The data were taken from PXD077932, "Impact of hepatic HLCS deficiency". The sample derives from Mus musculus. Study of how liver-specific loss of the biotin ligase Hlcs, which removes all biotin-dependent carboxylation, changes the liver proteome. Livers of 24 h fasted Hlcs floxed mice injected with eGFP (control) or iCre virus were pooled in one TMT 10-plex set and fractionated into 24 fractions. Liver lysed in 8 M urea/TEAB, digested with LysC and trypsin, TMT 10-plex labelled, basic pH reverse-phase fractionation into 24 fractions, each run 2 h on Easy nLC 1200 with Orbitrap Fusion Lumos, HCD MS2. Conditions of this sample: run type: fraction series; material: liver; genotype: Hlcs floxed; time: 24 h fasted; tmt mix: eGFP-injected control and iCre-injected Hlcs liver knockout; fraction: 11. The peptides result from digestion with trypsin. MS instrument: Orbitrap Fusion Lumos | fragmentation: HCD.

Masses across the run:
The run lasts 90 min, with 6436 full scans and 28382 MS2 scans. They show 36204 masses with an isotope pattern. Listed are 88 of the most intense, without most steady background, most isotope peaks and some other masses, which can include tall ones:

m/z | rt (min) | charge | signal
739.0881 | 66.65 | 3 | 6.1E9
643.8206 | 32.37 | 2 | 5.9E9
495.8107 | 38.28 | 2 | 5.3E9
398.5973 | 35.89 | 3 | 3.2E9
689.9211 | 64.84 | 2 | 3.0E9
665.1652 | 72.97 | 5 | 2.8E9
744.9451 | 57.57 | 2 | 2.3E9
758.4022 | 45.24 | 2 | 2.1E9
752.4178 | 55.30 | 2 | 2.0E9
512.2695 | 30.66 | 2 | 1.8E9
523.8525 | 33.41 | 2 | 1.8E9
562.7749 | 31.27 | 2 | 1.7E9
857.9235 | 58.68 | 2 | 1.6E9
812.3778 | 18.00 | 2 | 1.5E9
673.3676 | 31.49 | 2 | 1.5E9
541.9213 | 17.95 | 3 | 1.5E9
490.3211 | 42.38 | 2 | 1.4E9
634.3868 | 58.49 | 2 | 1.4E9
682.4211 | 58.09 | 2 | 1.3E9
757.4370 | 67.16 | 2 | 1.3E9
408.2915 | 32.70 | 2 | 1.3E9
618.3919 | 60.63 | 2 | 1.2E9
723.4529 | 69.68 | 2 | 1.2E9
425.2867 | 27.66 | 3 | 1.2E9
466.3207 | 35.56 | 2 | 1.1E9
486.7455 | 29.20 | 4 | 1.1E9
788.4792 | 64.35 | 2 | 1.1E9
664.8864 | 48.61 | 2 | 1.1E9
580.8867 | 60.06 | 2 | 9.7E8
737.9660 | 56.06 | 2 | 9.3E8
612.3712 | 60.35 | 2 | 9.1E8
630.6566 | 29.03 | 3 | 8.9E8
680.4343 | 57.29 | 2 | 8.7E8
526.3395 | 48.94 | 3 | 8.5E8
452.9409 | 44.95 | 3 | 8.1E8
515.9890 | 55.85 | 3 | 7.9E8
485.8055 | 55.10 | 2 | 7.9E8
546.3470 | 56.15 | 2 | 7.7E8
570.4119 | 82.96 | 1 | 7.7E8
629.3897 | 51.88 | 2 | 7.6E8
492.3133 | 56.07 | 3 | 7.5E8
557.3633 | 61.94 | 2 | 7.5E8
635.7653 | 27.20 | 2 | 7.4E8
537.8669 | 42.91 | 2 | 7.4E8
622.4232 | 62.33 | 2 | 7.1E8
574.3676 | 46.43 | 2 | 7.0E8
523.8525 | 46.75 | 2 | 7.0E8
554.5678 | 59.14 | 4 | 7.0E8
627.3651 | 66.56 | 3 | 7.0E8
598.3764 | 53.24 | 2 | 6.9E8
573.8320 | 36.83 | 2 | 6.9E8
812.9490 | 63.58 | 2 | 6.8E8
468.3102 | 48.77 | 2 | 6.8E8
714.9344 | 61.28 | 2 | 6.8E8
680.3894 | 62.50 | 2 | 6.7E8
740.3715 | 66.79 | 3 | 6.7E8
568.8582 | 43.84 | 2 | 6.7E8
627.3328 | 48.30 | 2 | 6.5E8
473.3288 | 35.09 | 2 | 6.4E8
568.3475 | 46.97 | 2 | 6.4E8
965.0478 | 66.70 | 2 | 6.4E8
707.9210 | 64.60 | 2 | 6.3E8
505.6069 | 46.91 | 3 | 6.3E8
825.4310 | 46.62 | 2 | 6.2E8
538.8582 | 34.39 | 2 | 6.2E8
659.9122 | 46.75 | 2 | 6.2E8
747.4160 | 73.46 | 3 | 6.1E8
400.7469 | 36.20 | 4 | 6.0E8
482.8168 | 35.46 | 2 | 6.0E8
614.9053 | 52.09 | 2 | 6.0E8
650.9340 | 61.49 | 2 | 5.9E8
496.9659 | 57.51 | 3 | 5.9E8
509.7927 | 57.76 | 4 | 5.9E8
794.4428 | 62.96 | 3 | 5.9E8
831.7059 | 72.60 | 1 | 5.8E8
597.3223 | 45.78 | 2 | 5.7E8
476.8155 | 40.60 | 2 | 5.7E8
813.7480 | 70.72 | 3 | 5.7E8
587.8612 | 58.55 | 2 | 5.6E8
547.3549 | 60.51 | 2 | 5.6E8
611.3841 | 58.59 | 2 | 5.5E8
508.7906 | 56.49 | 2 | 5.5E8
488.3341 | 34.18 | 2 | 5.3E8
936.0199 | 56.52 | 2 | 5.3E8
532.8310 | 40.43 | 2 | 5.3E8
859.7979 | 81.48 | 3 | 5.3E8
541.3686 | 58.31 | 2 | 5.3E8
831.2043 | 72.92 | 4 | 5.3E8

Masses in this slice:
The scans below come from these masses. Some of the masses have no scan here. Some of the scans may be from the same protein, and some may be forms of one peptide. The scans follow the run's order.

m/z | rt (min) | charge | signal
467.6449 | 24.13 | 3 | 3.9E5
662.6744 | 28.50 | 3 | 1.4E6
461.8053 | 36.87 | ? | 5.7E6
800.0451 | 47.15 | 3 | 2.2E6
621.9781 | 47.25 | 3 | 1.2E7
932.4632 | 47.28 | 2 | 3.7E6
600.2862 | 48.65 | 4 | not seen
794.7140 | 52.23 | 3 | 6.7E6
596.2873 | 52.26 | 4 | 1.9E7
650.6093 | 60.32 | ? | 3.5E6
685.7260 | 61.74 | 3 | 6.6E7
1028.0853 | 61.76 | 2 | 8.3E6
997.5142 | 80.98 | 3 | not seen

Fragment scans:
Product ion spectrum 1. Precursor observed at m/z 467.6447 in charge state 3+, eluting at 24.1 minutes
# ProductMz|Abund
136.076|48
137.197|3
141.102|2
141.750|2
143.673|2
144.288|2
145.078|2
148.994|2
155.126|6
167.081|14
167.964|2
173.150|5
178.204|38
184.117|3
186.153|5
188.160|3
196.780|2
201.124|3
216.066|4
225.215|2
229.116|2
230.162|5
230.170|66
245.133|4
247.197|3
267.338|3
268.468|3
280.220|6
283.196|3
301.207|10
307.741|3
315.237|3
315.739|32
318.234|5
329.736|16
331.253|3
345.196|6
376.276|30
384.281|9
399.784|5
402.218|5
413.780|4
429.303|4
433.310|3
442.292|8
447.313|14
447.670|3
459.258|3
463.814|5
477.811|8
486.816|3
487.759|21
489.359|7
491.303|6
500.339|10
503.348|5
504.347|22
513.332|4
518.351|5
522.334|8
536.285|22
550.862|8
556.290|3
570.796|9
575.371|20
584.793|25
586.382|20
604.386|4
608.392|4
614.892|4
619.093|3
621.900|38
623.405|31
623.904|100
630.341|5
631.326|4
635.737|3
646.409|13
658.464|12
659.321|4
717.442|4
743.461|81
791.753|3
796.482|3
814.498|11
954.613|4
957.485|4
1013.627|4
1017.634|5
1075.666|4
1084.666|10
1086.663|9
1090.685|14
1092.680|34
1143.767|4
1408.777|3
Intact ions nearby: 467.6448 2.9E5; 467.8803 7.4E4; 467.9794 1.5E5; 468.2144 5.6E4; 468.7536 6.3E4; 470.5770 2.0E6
Fragment assignments: 743.461 y5 | 230.170 cleaved tag | 376.276 y1 | 575.371 y3 | 329.736 b2++ | 447.313 y2 | 646.409 y4 | 658.464 b2 | 301.207 b1 | 550.862 y6++ | 477.811 b5++ | 954.613 b5 | 513.332 b6++ | 429.303 y2-H2O | 413.780 b4++
Likeliest peptide: (+229.16)-AK(+229.16)PAQAK(+229.16) - 0.99
Source protein: Treacle protein (Tcof1, O08784)

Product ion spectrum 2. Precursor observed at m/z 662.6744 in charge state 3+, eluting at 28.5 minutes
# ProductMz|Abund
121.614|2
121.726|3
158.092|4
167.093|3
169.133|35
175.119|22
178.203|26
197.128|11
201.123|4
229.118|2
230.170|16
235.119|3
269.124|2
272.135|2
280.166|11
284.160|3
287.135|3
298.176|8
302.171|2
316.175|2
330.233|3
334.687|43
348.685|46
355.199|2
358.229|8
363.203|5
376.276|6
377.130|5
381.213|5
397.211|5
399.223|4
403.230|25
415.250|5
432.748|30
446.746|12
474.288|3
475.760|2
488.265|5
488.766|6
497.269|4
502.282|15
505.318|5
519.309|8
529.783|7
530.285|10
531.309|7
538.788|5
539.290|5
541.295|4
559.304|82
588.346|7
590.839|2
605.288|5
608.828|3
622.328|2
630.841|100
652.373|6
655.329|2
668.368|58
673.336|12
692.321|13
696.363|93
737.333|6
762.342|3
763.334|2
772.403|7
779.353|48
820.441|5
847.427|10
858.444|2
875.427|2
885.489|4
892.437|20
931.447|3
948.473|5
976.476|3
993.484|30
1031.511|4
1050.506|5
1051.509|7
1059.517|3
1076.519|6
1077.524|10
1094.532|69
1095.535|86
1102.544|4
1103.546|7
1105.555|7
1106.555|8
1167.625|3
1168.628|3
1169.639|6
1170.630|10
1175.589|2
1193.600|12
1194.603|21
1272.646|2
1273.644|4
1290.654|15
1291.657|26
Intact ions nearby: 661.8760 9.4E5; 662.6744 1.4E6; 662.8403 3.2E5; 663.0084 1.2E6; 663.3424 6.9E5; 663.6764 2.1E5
Fragment assignments: 696.363 b5 | 1095.535 y10 13C | 559.304 b4 | 1094.532 y10 | 668.368 a5 | 779.353 y7 | 348.685 b5++ | 169.133 int(PV-CO) | 993.484 y9 | 403.230 y3 | 175.119 y1 | 892.437 y8 | 230.170 cleaved tag | 502.282 b3 | 1290.654 y12 | 692.321 y6 | 1193.600 y11 | 446.746 b7++ | 197.128 int(PV) | 280.166 int(PVT-H2O) | 298.176 int(PVT) | 358.229 b1 | 531.309 a4 | 1076.519 y10-H2O | 488.766 b8-H2O++ 13C | 488.265 b8-H2O++ | 539.290 b9-H2O++ 13C | 538.788 b9-H2O++ | 397.211 b6++ | 415.250 b2 | 377.130 int(SSSD) | 605.288 y5 | 399.223 int(PVTT) | 541.295 b4-H2O | 201.123 int(VT) | 158.092 y1-NH3 | 497.269 b8++ | 287.135 y2-NH3 | 284.160 int(VTT-H2O) | 235.119 int(HP) | 474.288 a3 | 330.233 a1 | 1175.589 y11-H2O | 229.118 int(VE) | 1272.646 y12-H2O | 302.171 int(VTT)
Likeliest peptide: (+229.16)-QGSGHPVTTISSSDVER - 0.99
Source protein: Protein mono-ADP-ribosyltransferase PARP12 (Parp12, Q8BZ20)

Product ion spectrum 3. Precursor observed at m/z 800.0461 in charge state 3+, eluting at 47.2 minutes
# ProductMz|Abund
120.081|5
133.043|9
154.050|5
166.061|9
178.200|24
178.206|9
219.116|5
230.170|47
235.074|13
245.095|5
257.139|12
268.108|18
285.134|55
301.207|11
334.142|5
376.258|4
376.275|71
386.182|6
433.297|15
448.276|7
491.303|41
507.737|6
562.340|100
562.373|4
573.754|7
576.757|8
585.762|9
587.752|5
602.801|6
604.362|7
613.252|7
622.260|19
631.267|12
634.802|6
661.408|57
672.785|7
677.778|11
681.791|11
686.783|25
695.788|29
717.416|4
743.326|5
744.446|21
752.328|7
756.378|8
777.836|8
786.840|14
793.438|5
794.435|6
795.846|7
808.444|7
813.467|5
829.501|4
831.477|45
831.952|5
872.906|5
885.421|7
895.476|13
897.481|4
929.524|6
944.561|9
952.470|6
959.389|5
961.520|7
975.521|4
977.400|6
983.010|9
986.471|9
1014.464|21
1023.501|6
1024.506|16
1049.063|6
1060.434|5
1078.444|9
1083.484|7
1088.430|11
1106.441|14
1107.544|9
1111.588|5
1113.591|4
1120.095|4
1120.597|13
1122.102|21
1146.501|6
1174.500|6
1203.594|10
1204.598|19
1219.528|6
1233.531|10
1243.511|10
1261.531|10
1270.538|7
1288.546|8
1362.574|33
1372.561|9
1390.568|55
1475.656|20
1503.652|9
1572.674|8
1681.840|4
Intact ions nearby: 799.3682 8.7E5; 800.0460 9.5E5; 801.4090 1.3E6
Fragment assignments: 562.340 y3 | 376.275 y1 | 661.408 y4 | 1390.568 b11 | 285.134 b2 | 230.170 cleaved tag | 831.477 y6-CH4SO | 491.303 y2 | 1362.574 a11 | 695.788 b11++ | 686.783 b11-H2O++ | 744.446 y5-CH4SO | 1014.464 b8 | 1475.656 a12 | 622.260 b10-H2O++ | 786.840 b13-H2O++ | 235.074 int(SM(+15.99)) | 895.476 y6 | 631.267 b10++ | 257.139 a2 | 1233.531 a10 | 1261.531 b10 | 1243.511 b10-H2O | 133.043 imm. C(cam) | 986.471 a8 | 944.561 y7-CH4SO | 1372.561 b11-H2O | 1503.652 b12 | 1572.674 b13-H2O | 756.378 b6 | 795.846 b13++ | 808.444 y5 | 752.328 b12++ | 885.421 b7 | 386.182 b3 | 1146.501 a9 | 1174.500 b9 | 507.737 b8++ | 120.081 imm. F | 743.326 b12-H2O++ | 334.142 int(SM(+15.99)V) | 587.752 b9++
Likeliest peptide: FHTVRDEEC(+57.02)SELSM(+15.99)VADK(+229.16) - 0.99
Source protein: Major urinary protein 1 (Mup1, P11588) (or a close relative)

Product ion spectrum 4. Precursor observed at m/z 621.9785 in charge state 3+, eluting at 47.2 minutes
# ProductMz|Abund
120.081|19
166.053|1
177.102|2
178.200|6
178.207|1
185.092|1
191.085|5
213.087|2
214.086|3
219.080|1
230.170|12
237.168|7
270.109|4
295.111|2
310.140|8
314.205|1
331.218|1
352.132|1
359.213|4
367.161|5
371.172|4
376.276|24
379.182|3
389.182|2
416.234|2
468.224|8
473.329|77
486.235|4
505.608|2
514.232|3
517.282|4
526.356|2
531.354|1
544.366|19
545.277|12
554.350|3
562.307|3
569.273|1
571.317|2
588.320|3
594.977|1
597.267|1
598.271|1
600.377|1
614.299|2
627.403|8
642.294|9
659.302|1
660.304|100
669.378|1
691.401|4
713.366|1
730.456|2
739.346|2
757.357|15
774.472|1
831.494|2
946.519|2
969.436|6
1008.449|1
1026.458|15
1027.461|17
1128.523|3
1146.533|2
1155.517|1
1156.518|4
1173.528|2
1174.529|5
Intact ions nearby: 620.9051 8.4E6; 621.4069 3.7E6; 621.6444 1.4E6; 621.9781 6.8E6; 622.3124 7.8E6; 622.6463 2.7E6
Fragment assignments: 660.304 b4 | 473.329 y2 | 376.276 y1 | 544.366 y3 | 120.081 imm. F | 1027.461 b8 13C | 1026.458 b8 | 757.357 b5 | 230.170 cleaved tag | 545.277 b3 | 642.294 b4-H2O | 310.140 int(DPP) | 627.403 y4-CH4SO | 237.168 y2++ | 969.436 b7 | 367.161 int(PPDG) | 191.085 int(M(+15.99)A-CO) | 691.401 y4 | 517.282 a3 | 270.109 int(PDG) | 359.213 b1 | 514.232 int(PPDGF) | 1173.528 b9 | 739.346 b5-H2O | 213.087 int(DP) | 946.519 y7-CH4SO | 416.234 b2 | 831.494 y6-CH4SO | 295.111 int(FM(+15.99)) | 526.356 y3-H2O | 219.080 int(M(+15.99)A) | 331.218 a1 | 774.472 y5-CH4SO | 1155.517 b9-H2O | 1008.449 b8-H2O | 185.092 int(DP-CO) | 352.132 int(GFM(+15.99))
Likeliest peptide: (+229.16)-EGEDPPDGFM(+15.99)APK(+229.16) - 0.99
Source protein: Bifunctional 3'-phosphoadenosine 5'-phosphosulfate synthase 2 (Papss2, O88428)

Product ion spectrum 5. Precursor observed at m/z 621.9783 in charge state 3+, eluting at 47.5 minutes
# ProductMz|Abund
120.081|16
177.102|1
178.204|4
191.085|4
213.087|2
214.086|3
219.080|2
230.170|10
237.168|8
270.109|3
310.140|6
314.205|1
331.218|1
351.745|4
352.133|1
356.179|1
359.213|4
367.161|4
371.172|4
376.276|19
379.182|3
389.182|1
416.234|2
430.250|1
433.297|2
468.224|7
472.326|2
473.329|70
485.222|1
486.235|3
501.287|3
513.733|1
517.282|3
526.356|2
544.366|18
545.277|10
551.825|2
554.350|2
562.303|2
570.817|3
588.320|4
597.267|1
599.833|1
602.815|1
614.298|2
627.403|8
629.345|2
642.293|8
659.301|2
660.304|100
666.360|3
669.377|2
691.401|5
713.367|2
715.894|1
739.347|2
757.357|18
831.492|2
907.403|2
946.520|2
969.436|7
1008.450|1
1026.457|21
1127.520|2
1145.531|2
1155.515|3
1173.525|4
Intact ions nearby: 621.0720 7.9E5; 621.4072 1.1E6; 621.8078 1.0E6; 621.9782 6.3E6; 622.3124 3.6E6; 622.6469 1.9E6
Same precursor as scan 4 and at about the same time. Recurring here: that scan's b7, b8, b9, y1, y2, y2++, y3 and y4.
Fragment assignments: 660.304 b4 | 473.329 y2 | 1026.457 b8 | 376.276 y1 | 544.366 y3 | 757.357 b5 | 120.081 imm. F | 545.277 b3 | 230.170 cleaved tag | 642.293 b4-H2O | 237.168 y2++ | 627.403 y4-CH4SO | 969.436 b7 | 310.140 int(DPP) | 691.401 y4 | 359.213 b1 | 191.085 int(M(+15.99)A-CO) | 367.161 int(PPDG) | 1173.525 b9 | 1155.515 b9-H2O | 517.282 a3 | 270.109 int(PDG) | 570.817 y9-CH4SO++ | 739.347 b5-H2O | 1145.531 a9 | 213.087 int(DP) | 831.492 y6-CH4SO | 946.520 y7-CH4SO | 526.356 y3-H2O | 416.234 b2 | 219.080 int(M(+15.99)A) | 331.218 a1 | 1008.450 b8-H2O | 602.815 y9++ | 352.133 int(GFM(+15.99))
Likeliest peptide: (+229.16)-EGEDPPDGFM(+15.99)APK(+229.16) - 0.99
Source protein: Bifunctional 3'-phosphoadenosine 5'-phosphosulfate synthase 2 (Papss2, O88428)

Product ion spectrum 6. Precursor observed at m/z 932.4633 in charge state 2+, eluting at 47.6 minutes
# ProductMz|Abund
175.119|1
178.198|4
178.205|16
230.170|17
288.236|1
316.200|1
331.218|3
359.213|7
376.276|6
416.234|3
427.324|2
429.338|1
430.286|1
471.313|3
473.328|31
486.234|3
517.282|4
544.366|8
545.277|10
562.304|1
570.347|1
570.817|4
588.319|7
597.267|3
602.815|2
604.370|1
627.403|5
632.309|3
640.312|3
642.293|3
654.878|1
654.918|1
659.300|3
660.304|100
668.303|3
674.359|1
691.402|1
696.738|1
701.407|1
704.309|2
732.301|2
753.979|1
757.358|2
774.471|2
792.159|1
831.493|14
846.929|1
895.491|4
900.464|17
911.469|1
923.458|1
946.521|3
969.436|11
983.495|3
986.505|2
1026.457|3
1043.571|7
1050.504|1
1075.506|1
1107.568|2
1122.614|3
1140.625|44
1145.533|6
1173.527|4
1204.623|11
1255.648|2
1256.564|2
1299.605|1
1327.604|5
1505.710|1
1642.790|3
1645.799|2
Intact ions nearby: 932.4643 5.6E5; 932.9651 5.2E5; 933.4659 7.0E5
Same neutral mass as scan 5, at another charge and at about the same time. Shared peaks include that scan's b7, b8, b9, y1, y2, y3, y4 and y9++.
Fragment assignments: 660.304 b4 | 1140.625 y9-CH4SO | 473.328 y2 | 230.170 cleaved tag | 900.464 precursor-CH4SO++ | 831.493 y6-CH4SO | 969.436 b7 | 1204.623 y9 | 545.277 b3 | 544.366 y3 | 1043.571 y8-CH4SO | 359.213 b1 | 376.276 y1 | 1145.533 a9 | 627.403 y4-CH4SO | 1327.604 b11-CH4SO | 1173.527 b9 | 517.282 a3 | 895.491 y6 | 570.817 y9-CH4SO++ | 946.521 y7-CH4SO | 331.218 a1 | 416.234 b2 | 642.293 b4-H2O | 632.309 a4 | 1026.457 b8 | 1256.564 b10-CH4SO | 757.358 b5 | 1255.648 y10-CH4SO | 774.471 y5-CH4SO | 602.815 y9++ | 1107.568 y8 | 923.458 precursor-H2O++ | 691.402 y4 | 1505.710 y12
Likeliest peptide: (+229.16)-EGEDPPDGFM(+15.99)APK(+229.16) - 0.99
Source protein: Bifunctional 3'-phosphoadenosine 5'-phosphosulfate synthase 2 (Papss2, O88428)

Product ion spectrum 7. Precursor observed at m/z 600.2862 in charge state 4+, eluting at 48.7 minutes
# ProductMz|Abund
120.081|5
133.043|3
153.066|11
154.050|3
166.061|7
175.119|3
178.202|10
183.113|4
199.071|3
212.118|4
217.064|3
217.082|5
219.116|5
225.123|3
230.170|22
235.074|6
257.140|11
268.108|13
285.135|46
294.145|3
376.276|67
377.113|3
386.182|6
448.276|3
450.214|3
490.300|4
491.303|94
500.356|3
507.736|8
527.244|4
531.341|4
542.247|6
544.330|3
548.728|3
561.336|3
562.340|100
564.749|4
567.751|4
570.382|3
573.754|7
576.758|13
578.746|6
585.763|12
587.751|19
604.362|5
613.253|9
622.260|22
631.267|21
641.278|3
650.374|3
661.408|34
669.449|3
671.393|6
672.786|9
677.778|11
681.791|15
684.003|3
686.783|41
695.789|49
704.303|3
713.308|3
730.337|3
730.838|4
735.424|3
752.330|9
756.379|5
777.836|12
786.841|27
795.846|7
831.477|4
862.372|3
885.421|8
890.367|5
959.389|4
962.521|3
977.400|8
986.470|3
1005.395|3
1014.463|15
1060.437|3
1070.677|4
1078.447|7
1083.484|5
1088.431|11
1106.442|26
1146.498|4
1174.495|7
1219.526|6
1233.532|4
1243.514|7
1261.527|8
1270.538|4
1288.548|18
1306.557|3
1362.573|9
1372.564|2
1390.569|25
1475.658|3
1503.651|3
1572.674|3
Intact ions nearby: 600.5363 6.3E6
Same neutral mass as scan 3, in a different charge state. Shared peaks include scan 3's b11++, b12, b12++, b13++, y1, y2, y3 and y4.
Fragment assignments: 562.340 y3 | 491.303 y2 | 376.276 y1 | 695.789 b11++ | 285.135 b2 | 686.783 b11-H2O++ | 661.408 y4 | 786.841 b13-H2O++ | 1390.569 b11 | 622.260 b10-H2O++ | 230.170 cleaved tag | 631.267 b10++ | 587.751 b9++ | 1014.463 b8 | 257.140 a2 | 1362.573 a11 | 752.330 b12++ | 885.421 b7 | 507.736 b8++ | 1261.527 b10 | 1174.495 b9 | 1243.514 b10-H2O | 795.846 b13++ | 235.074 int(SM(+15.99)) | 386.182 b3 | 578.746 b9-H2O++ | 217.082 int(SE) | 756.379 b6 | 120.081 imm. F | 831.477 y6-CH4SO | 1233.532 a10 | 1146.498 a9 | 986.470 a8 | 1572.674 b13-H2O | 199.071 int(SE-H2O) | 544.330 y3-H2O | 1503.651 b12 | 133.043 imm. C(cam) | 1475.658 a12 | 217.064 int(SM(+15.99)-H2O) | 377.113 int(EC(+57.02)S) | 1372.564 b11-H2O
Likeliest peptide: FHTVRDEEC(+57.02)SELSM(+15.99)VADK(+229.16) - 0.99
Source protein: Major urinary protein 1 (Mup1, P11588) (or a close relative)

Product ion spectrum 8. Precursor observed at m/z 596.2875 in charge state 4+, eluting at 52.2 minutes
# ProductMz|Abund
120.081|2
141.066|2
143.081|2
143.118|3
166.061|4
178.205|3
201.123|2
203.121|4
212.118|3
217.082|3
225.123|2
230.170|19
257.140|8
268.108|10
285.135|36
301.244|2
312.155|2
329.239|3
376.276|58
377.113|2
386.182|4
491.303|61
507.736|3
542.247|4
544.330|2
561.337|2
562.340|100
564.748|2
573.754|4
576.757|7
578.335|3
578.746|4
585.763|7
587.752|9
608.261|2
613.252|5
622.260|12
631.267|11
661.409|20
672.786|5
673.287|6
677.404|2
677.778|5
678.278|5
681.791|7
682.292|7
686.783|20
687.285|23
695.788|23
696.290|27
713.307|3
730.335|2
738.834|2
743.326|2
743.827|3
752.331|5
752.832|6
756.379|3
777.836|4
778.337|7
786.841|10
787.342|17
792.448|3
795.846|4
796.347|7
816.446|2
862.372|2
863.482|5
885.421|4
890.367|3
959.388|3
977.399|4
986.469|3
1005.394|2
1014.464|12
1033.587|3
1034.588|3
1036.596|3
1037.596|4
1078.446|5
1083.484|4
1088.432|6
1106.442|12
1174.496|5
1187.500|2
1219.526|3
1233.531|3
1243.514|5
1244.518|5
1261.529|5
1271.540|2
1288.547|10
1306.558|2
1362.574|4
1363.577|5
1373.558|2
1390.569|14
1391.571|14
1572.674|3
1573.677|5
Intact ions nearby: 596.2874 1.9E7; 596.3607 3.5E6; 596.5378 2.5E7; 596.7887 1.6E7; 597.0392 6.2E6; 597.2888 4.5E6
Against scan 7, this peptide measures about 15.99 Da lighter. Recurring here: that scan's b11, b11++, b12++, b13++, y1, y2, y3 and y4.
Fragment assignments: 562.340 y3 | 491.303 y2 | 376.276 y1 | 285.135 b2 | 696.290 b11++ 13C | 695.788 b11++ | 687.285 b11-H2O++ 13C | 661.409 y4 | 686.783 b11-H2O++ | 230.170 cleaved tag | 787.342 b13-H2O++ 13C | 1391.571 b11 13C | 1390.569 b11 | 622.260 b10-H2O++ | 1014.464 b8 | 631.267 b10++ | 786.841 b13-H2O++ | 587.752 b9++ | 257.140 a2 | 796.347 b13++ 13C | 752.832 b12++ 13C | 1244.518 b10-H2O 13C | 1261.529 b10 | 1573.677 b13-H2O 13C | 1243.514 b10-H2O | 752.331 b12++ | 1363.577 a11 13C | 1174.496 b9 | 386.182 b3 | 885.421 b7 | 1362.574 a11 | 795.846 b13++ | 578.746 b9-H2O++ | 792.448 y5 | 1572.674 b13-H2O | 217.082 int(SE) | 756.379 b6 | 507.736 b8++ | 1233.531 a10 | 743.827 b12-H2O++ 13C | 986.469 a8 | 201.123 int(TV) | 544.330 y3-H2O | 120.081 imm. F | 743.326 b12-H2O++ | 377.113 int(EC(+57.02)S)
Likeliest peptide: FHTVRDEEC(+57.02)SELSMVADK(+229.16) - 0.99
Source protein: Major urinary protein 1 (Mup1, P11588) (or a close relative)

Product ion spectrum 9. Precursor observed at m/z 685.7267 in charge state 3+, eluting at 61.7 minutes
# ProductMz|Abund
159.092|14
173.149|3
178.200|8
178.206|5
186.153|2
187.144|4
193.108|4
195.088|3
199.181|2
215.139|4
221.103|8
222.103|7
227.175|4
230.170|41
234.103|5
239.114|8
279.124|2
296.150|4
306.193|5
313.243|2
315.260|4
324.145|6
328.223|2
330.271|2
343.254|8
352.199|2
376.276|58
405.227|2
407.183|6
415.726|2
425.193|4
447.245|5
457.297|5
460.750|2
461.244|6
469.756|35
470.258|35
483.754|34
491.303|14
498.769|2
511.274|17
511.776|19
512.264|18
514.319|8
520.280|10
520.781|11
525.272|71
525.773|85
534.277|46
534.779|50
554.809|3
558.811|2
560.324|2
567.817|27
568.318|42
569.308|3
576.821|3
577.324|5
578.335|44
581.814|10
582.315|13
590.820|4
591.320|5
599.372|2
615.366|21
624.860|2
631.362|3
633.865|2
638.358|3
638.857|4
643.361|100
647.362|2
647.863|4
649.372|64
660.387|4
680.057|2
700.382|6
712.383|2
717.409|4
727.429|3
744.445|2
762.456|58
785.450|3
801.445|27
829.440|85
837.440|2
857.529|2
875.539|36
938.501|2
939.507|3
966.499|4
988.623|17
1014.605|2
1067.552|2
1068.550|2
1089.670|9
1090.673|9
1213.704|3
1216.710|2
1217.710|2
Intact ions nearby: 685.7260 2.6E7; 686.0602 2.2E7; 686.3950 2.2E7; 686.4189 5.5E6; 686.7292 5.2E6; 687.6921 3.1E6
Fragment assignments: 643.361 b4 | 525.773 b7-H2O++ 13C | 829.440 b5 | 525.272 b7-H2O++ | 649.372 y4 | 762.456 y5 | 376.276 y1 | 534.779 b7++ 13C | 534.277 b7++ | 578.335 y3 | 230.170 cleaved tag | 875.539 y6 | 483.754 b6++ | 801.445 a5 | 615.366 a4 | 988.623 y7 | 159.092 imm. W | 491.303 y2 | 582.315 b8-H2O++ 13C | 581.814 b8-H2O++ | 1090.673 y8 13C | 1089.670 y8 | 221.103 int(HT-H2O) | 514.319 b3 | 239.114 int(HT) | 343.254 b1 | 324.145 int(WH) | 407.183 int(WHT-H2O) | 457.297 b2 | 591.320 b8++ 13C | 187.144 int(TI-CO) | 296.150 int(WH-CO) | 966.499 b6 | 215.139 int(TI) | 590.820 b8++ | 315.260 a1 | 425.193 int(WHT) | 227.175 int(II) | 631.362 y4-H2O | 939.507 a6 13C | 638.358 b9-H2O++ | 680.057 precursor-NH3+++ | 938.501 a6 | 744.445 y5-H2O | 199.181 int(II-CO) | 328.223 int(TII) | 647.362 b9++ | 560.324 y3-H2O | 857.529 y6-H2O | 1067.552 b7 | 352.199 int(HTI)
Likeliest peptide: (+229.16)-INGEWHTIILASDK(+229.16) - 0.99
Source protein: Major urinary protein 1 (Mup1, P11588) (or a close relative)

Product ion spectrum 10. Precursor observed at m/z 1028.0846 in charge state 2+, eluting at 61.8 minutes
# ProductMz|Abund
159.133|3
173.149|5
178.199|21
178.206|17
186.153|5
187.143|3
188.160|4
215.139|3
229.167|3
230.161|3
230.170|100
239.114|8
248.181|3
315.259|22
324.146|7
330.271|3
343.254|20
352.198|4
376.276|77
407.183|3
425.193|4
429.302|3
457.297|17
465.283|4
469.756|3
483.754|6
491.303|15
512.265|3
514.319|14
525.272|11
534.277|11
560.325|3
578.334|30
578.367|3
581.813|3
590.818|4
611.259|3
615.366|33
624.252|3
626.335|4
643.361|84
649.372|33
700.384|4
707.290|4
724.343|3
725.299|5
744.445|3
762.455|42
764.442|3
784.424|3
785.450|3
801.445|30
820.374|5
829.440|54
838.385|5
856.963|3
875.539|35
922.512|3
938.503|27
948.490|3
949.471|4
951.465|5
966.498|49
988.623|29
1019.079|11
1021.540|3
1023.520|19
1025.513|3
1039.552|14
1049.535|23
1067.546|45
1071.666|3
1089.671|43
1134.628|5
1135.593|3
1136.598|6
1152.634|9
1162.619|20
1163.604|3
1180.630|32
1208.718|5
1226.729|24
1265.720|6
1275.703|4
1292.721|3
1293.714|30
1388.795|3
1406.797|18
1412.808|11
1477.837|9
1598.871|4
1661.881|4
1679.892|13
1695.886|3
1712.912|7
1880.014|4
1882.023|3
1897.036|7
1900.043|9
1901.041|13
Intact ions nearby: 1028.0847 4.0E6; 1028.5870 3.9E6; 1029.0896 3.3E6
Same neutral mass as scan 9, at another charge and at about the same time. The peaks in common include scan 9's y1, y2, y3, y4, y5, y6, y7 and y8.
Fragment assignments: 230.170 cleaved tag | 643.361 b4 | 376.276 y1 | 829.440 b5 | 966.498 b6 | 1067.546 b7 | 1089.671 y8 | 762.455 y5 | 875.539 y6 | 615.366 a4 | 649.372 y4 | 1180.630 b8 | 578.334 y3 | 801.445 a5 | 1293.714 b9 | 988.623 y7 | 938.503 a6 | 1226.729 y9 | 1049.535 b7-H2O | 315.259 a1 | 1162.619 b8-H2O | 343.254 b1 | 1406.797 b10 | 457.297 b2 | 491.303 y2 | 1039.552 a7 | 514.319 b3 | 1679.892 b13 | 525.272 b7-H2O++ | 1412.808 y10 | 1019.079 precursor-H2O++ | 534.277 b7++ | 1152.634 a8 | 1477.837 b11 | 239.114 int(HT) | 1712.912 y13 | 324.146 int(WH) | 1265.720 a9 | 1208.718 y9-H2O | 1275.703 b9-H2O | 1661.881 b13-H2O | 425.193 int(WHT) | 626.335 b4-NH3 | 949.471 b6-NH3 | 1598.871 y12 | 352.198 int(HTI) | 590.818 b8++ | 465.283 int(HTII) | 560.325 y3-H2O | 1163.604 b8-NH3 | 215.139 int(TI) | 187.143 int(TI-CO) | 1071.666 y8-H2O | 856.963 y13++ | 948.490 b6-H2O | 581.813 b8-H2O++ | 744.445 y5-H2O | 429.302 a2 | 1695.886 y13-NH3 | 1388.795 b10-H2O | 407.183 int(WHT-H2O)
Likeliest peptide: (+229.16)-INGEWHTIILASDK(+229.16) - 0.99
Source protein: Major urinary protein 1 (Mup1, P11588) (or a close relative)

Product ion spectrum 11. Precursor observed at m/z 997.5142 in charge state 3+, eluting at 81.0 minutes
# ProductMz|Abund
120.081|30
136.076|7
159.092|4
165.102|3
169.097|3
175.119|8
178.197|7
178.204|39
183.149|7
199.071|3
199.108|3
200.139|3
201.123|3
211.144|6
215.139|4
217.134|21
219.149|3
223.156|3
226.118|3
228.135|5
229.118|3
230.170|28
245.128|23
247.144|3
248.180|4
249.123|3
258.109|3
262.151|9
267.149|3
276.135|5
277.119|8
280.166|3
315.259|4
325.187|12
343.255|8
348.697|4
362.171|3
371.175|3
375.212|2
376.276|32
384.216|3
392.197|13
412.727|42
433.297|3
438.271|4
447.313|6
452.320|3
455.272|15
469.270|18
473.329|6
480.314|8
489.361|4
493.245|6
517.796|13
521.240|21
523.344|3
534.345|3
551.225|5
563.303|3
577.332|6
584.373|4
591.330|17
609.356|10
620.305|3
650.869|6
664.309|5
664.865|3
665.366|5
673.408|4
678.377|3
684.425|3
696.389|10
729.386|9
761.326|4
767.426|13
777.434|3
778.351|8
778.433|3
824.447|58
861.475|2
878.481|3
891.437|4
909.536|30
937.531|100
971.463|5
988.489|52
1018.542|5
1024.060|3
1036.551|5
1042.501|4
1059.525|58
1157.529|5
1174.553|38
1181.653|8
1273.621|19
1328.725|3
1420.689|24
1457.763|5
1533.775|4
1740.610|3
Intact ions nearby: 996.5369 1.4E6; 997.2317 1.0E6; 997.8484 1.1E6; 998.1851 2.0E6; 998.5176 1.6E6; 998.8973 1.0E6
Fragment assignments: 937.531 b7 | 1059.525 y9 | 824.447 b6 | 988.489 y8 | 412.727 b6++ | 1174.553 y10 | 120.081 imm. F | 909.536 a7 | 230.170 cleaved tag | 1420.689 y12 | 245.128 int(PF) | 217.134 int(PF-CO) | 521.240 int(PFFE) | 1273.621 y11 | 469.270 b7++ | 591.330 b9++ | 517.796 b8++ | 392.197 int(PFF) | 767.426 b5 | 325.187 int(PLN) | 609.356 b3 | 696.389 b4 | 729.386 b11++ | 262.151 y2 | 277.119 int(FE) | 175.119 y1 | 1181.653 b9 | 480.314 b2 | 343.255 b1 | 778.351 y6 | 183.149 int(LP-CO) | 211.144 int(LP) | 228.135 int(LN) | 971.463 y8-NH3 | 664.309 y5 | 1457.763 b11 | 1157.529 y10-NH3 | 551.225 y4 | 665.366 b10++ 13C | 761.326 y6-NH3 | 1533.775 y13 | 891.437 y7 | 1042.501 y9-NH3 | 348.697 b4++ | 315.259 a1 | 438.271 int(PLNI) | 169.097 int(AP) | 219.149 int(FV-CO) | 362.171 int(FVD) | 664.865 b10++ | 384.216 b5++ | 1328.725 b10 | 200.139 int(LN-CO) | 678.377 b4-H2O | 249.123 int(FE-CO) | 247.144 int(FV) | 452.320 a2 | 375.212 b5-H2O++
Likeliest peptide: (+229.16)-IHESAGLPFFEIFVDAPLNIC(+57.02)ESR - 0.99
Source protein: Bifunctional 3'-phosphoadenosine 5'-phosphosulfate synthase 2 (Papss2, O88428)

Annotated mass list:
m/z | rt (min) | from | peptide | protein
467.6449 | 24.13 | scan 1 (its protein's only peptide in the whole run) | (+229.16)-AK(+229.16)PAQAK(+229.16) | Tcof1 (rests on one peptide)
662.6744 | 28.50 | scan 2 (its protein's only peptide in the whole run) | (+229.16)-QGSGHPVTTISSSDVER | Parp12 (rests on one peptide)
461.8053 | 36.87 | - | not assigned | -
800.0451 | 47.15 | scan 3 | FHTVRDEEC(+57.02)SELSM(+15.99)VADK(+229.16) | Mup1 (or a close relative)
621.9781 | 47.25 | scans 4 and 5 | (+229.16)-EGEDPPDGFM(+15.99)APK(+229.16) | Papss2
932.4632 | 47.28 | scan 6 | (+229.16)-EGEDPPDGFM(+15.99)APK(+229.16) | Papss2
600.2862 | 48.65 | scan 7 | FHTVRDEEC(+57.02)SELSM(+15.99)VADK(+229.16) | Mup1 (or a close relative)
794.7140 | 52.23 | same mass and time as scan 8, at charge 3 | FHTVRDEEC(+57.02)SELSMVADK(+229.16) | Mup1 (or a close relative)
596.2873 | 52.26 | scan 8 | FHTVRDEEC(+57.02)SELSMVADK(+229.16) | Mup1 (or a close relative)
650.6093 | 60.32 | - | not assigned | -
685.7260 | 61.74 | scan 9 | (+229.16)-INGEWHTIILASDK(+229.16) | Mup1 (or a close relative)
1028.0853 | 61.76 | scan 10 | (+229.16)-INGEWHTIILASDK(+229.16) | Mup1 (or a close relative)
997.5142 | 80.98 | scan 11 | (+229.16)-IHESAGLPFFEIFVDAPLNIC(+57.02)ESR | Papss2

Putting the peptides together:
- Scans 3, 7, 8, 9 and 10: 2 peptides of Major urinary protein 1 (Mup1, P11588). These scans cover residues 33-46 and 74-91 of its 180 residues. Each could also come from a close relative.
- Scans 4, 5, 6 and 11: 2 peptides of Bifunctional 3'-phosphoadenosine 5'-phosphosulfate synthase 2 (Papss2, O88428). These scans cover residues 136-159 and 593-605 of its 621 residues.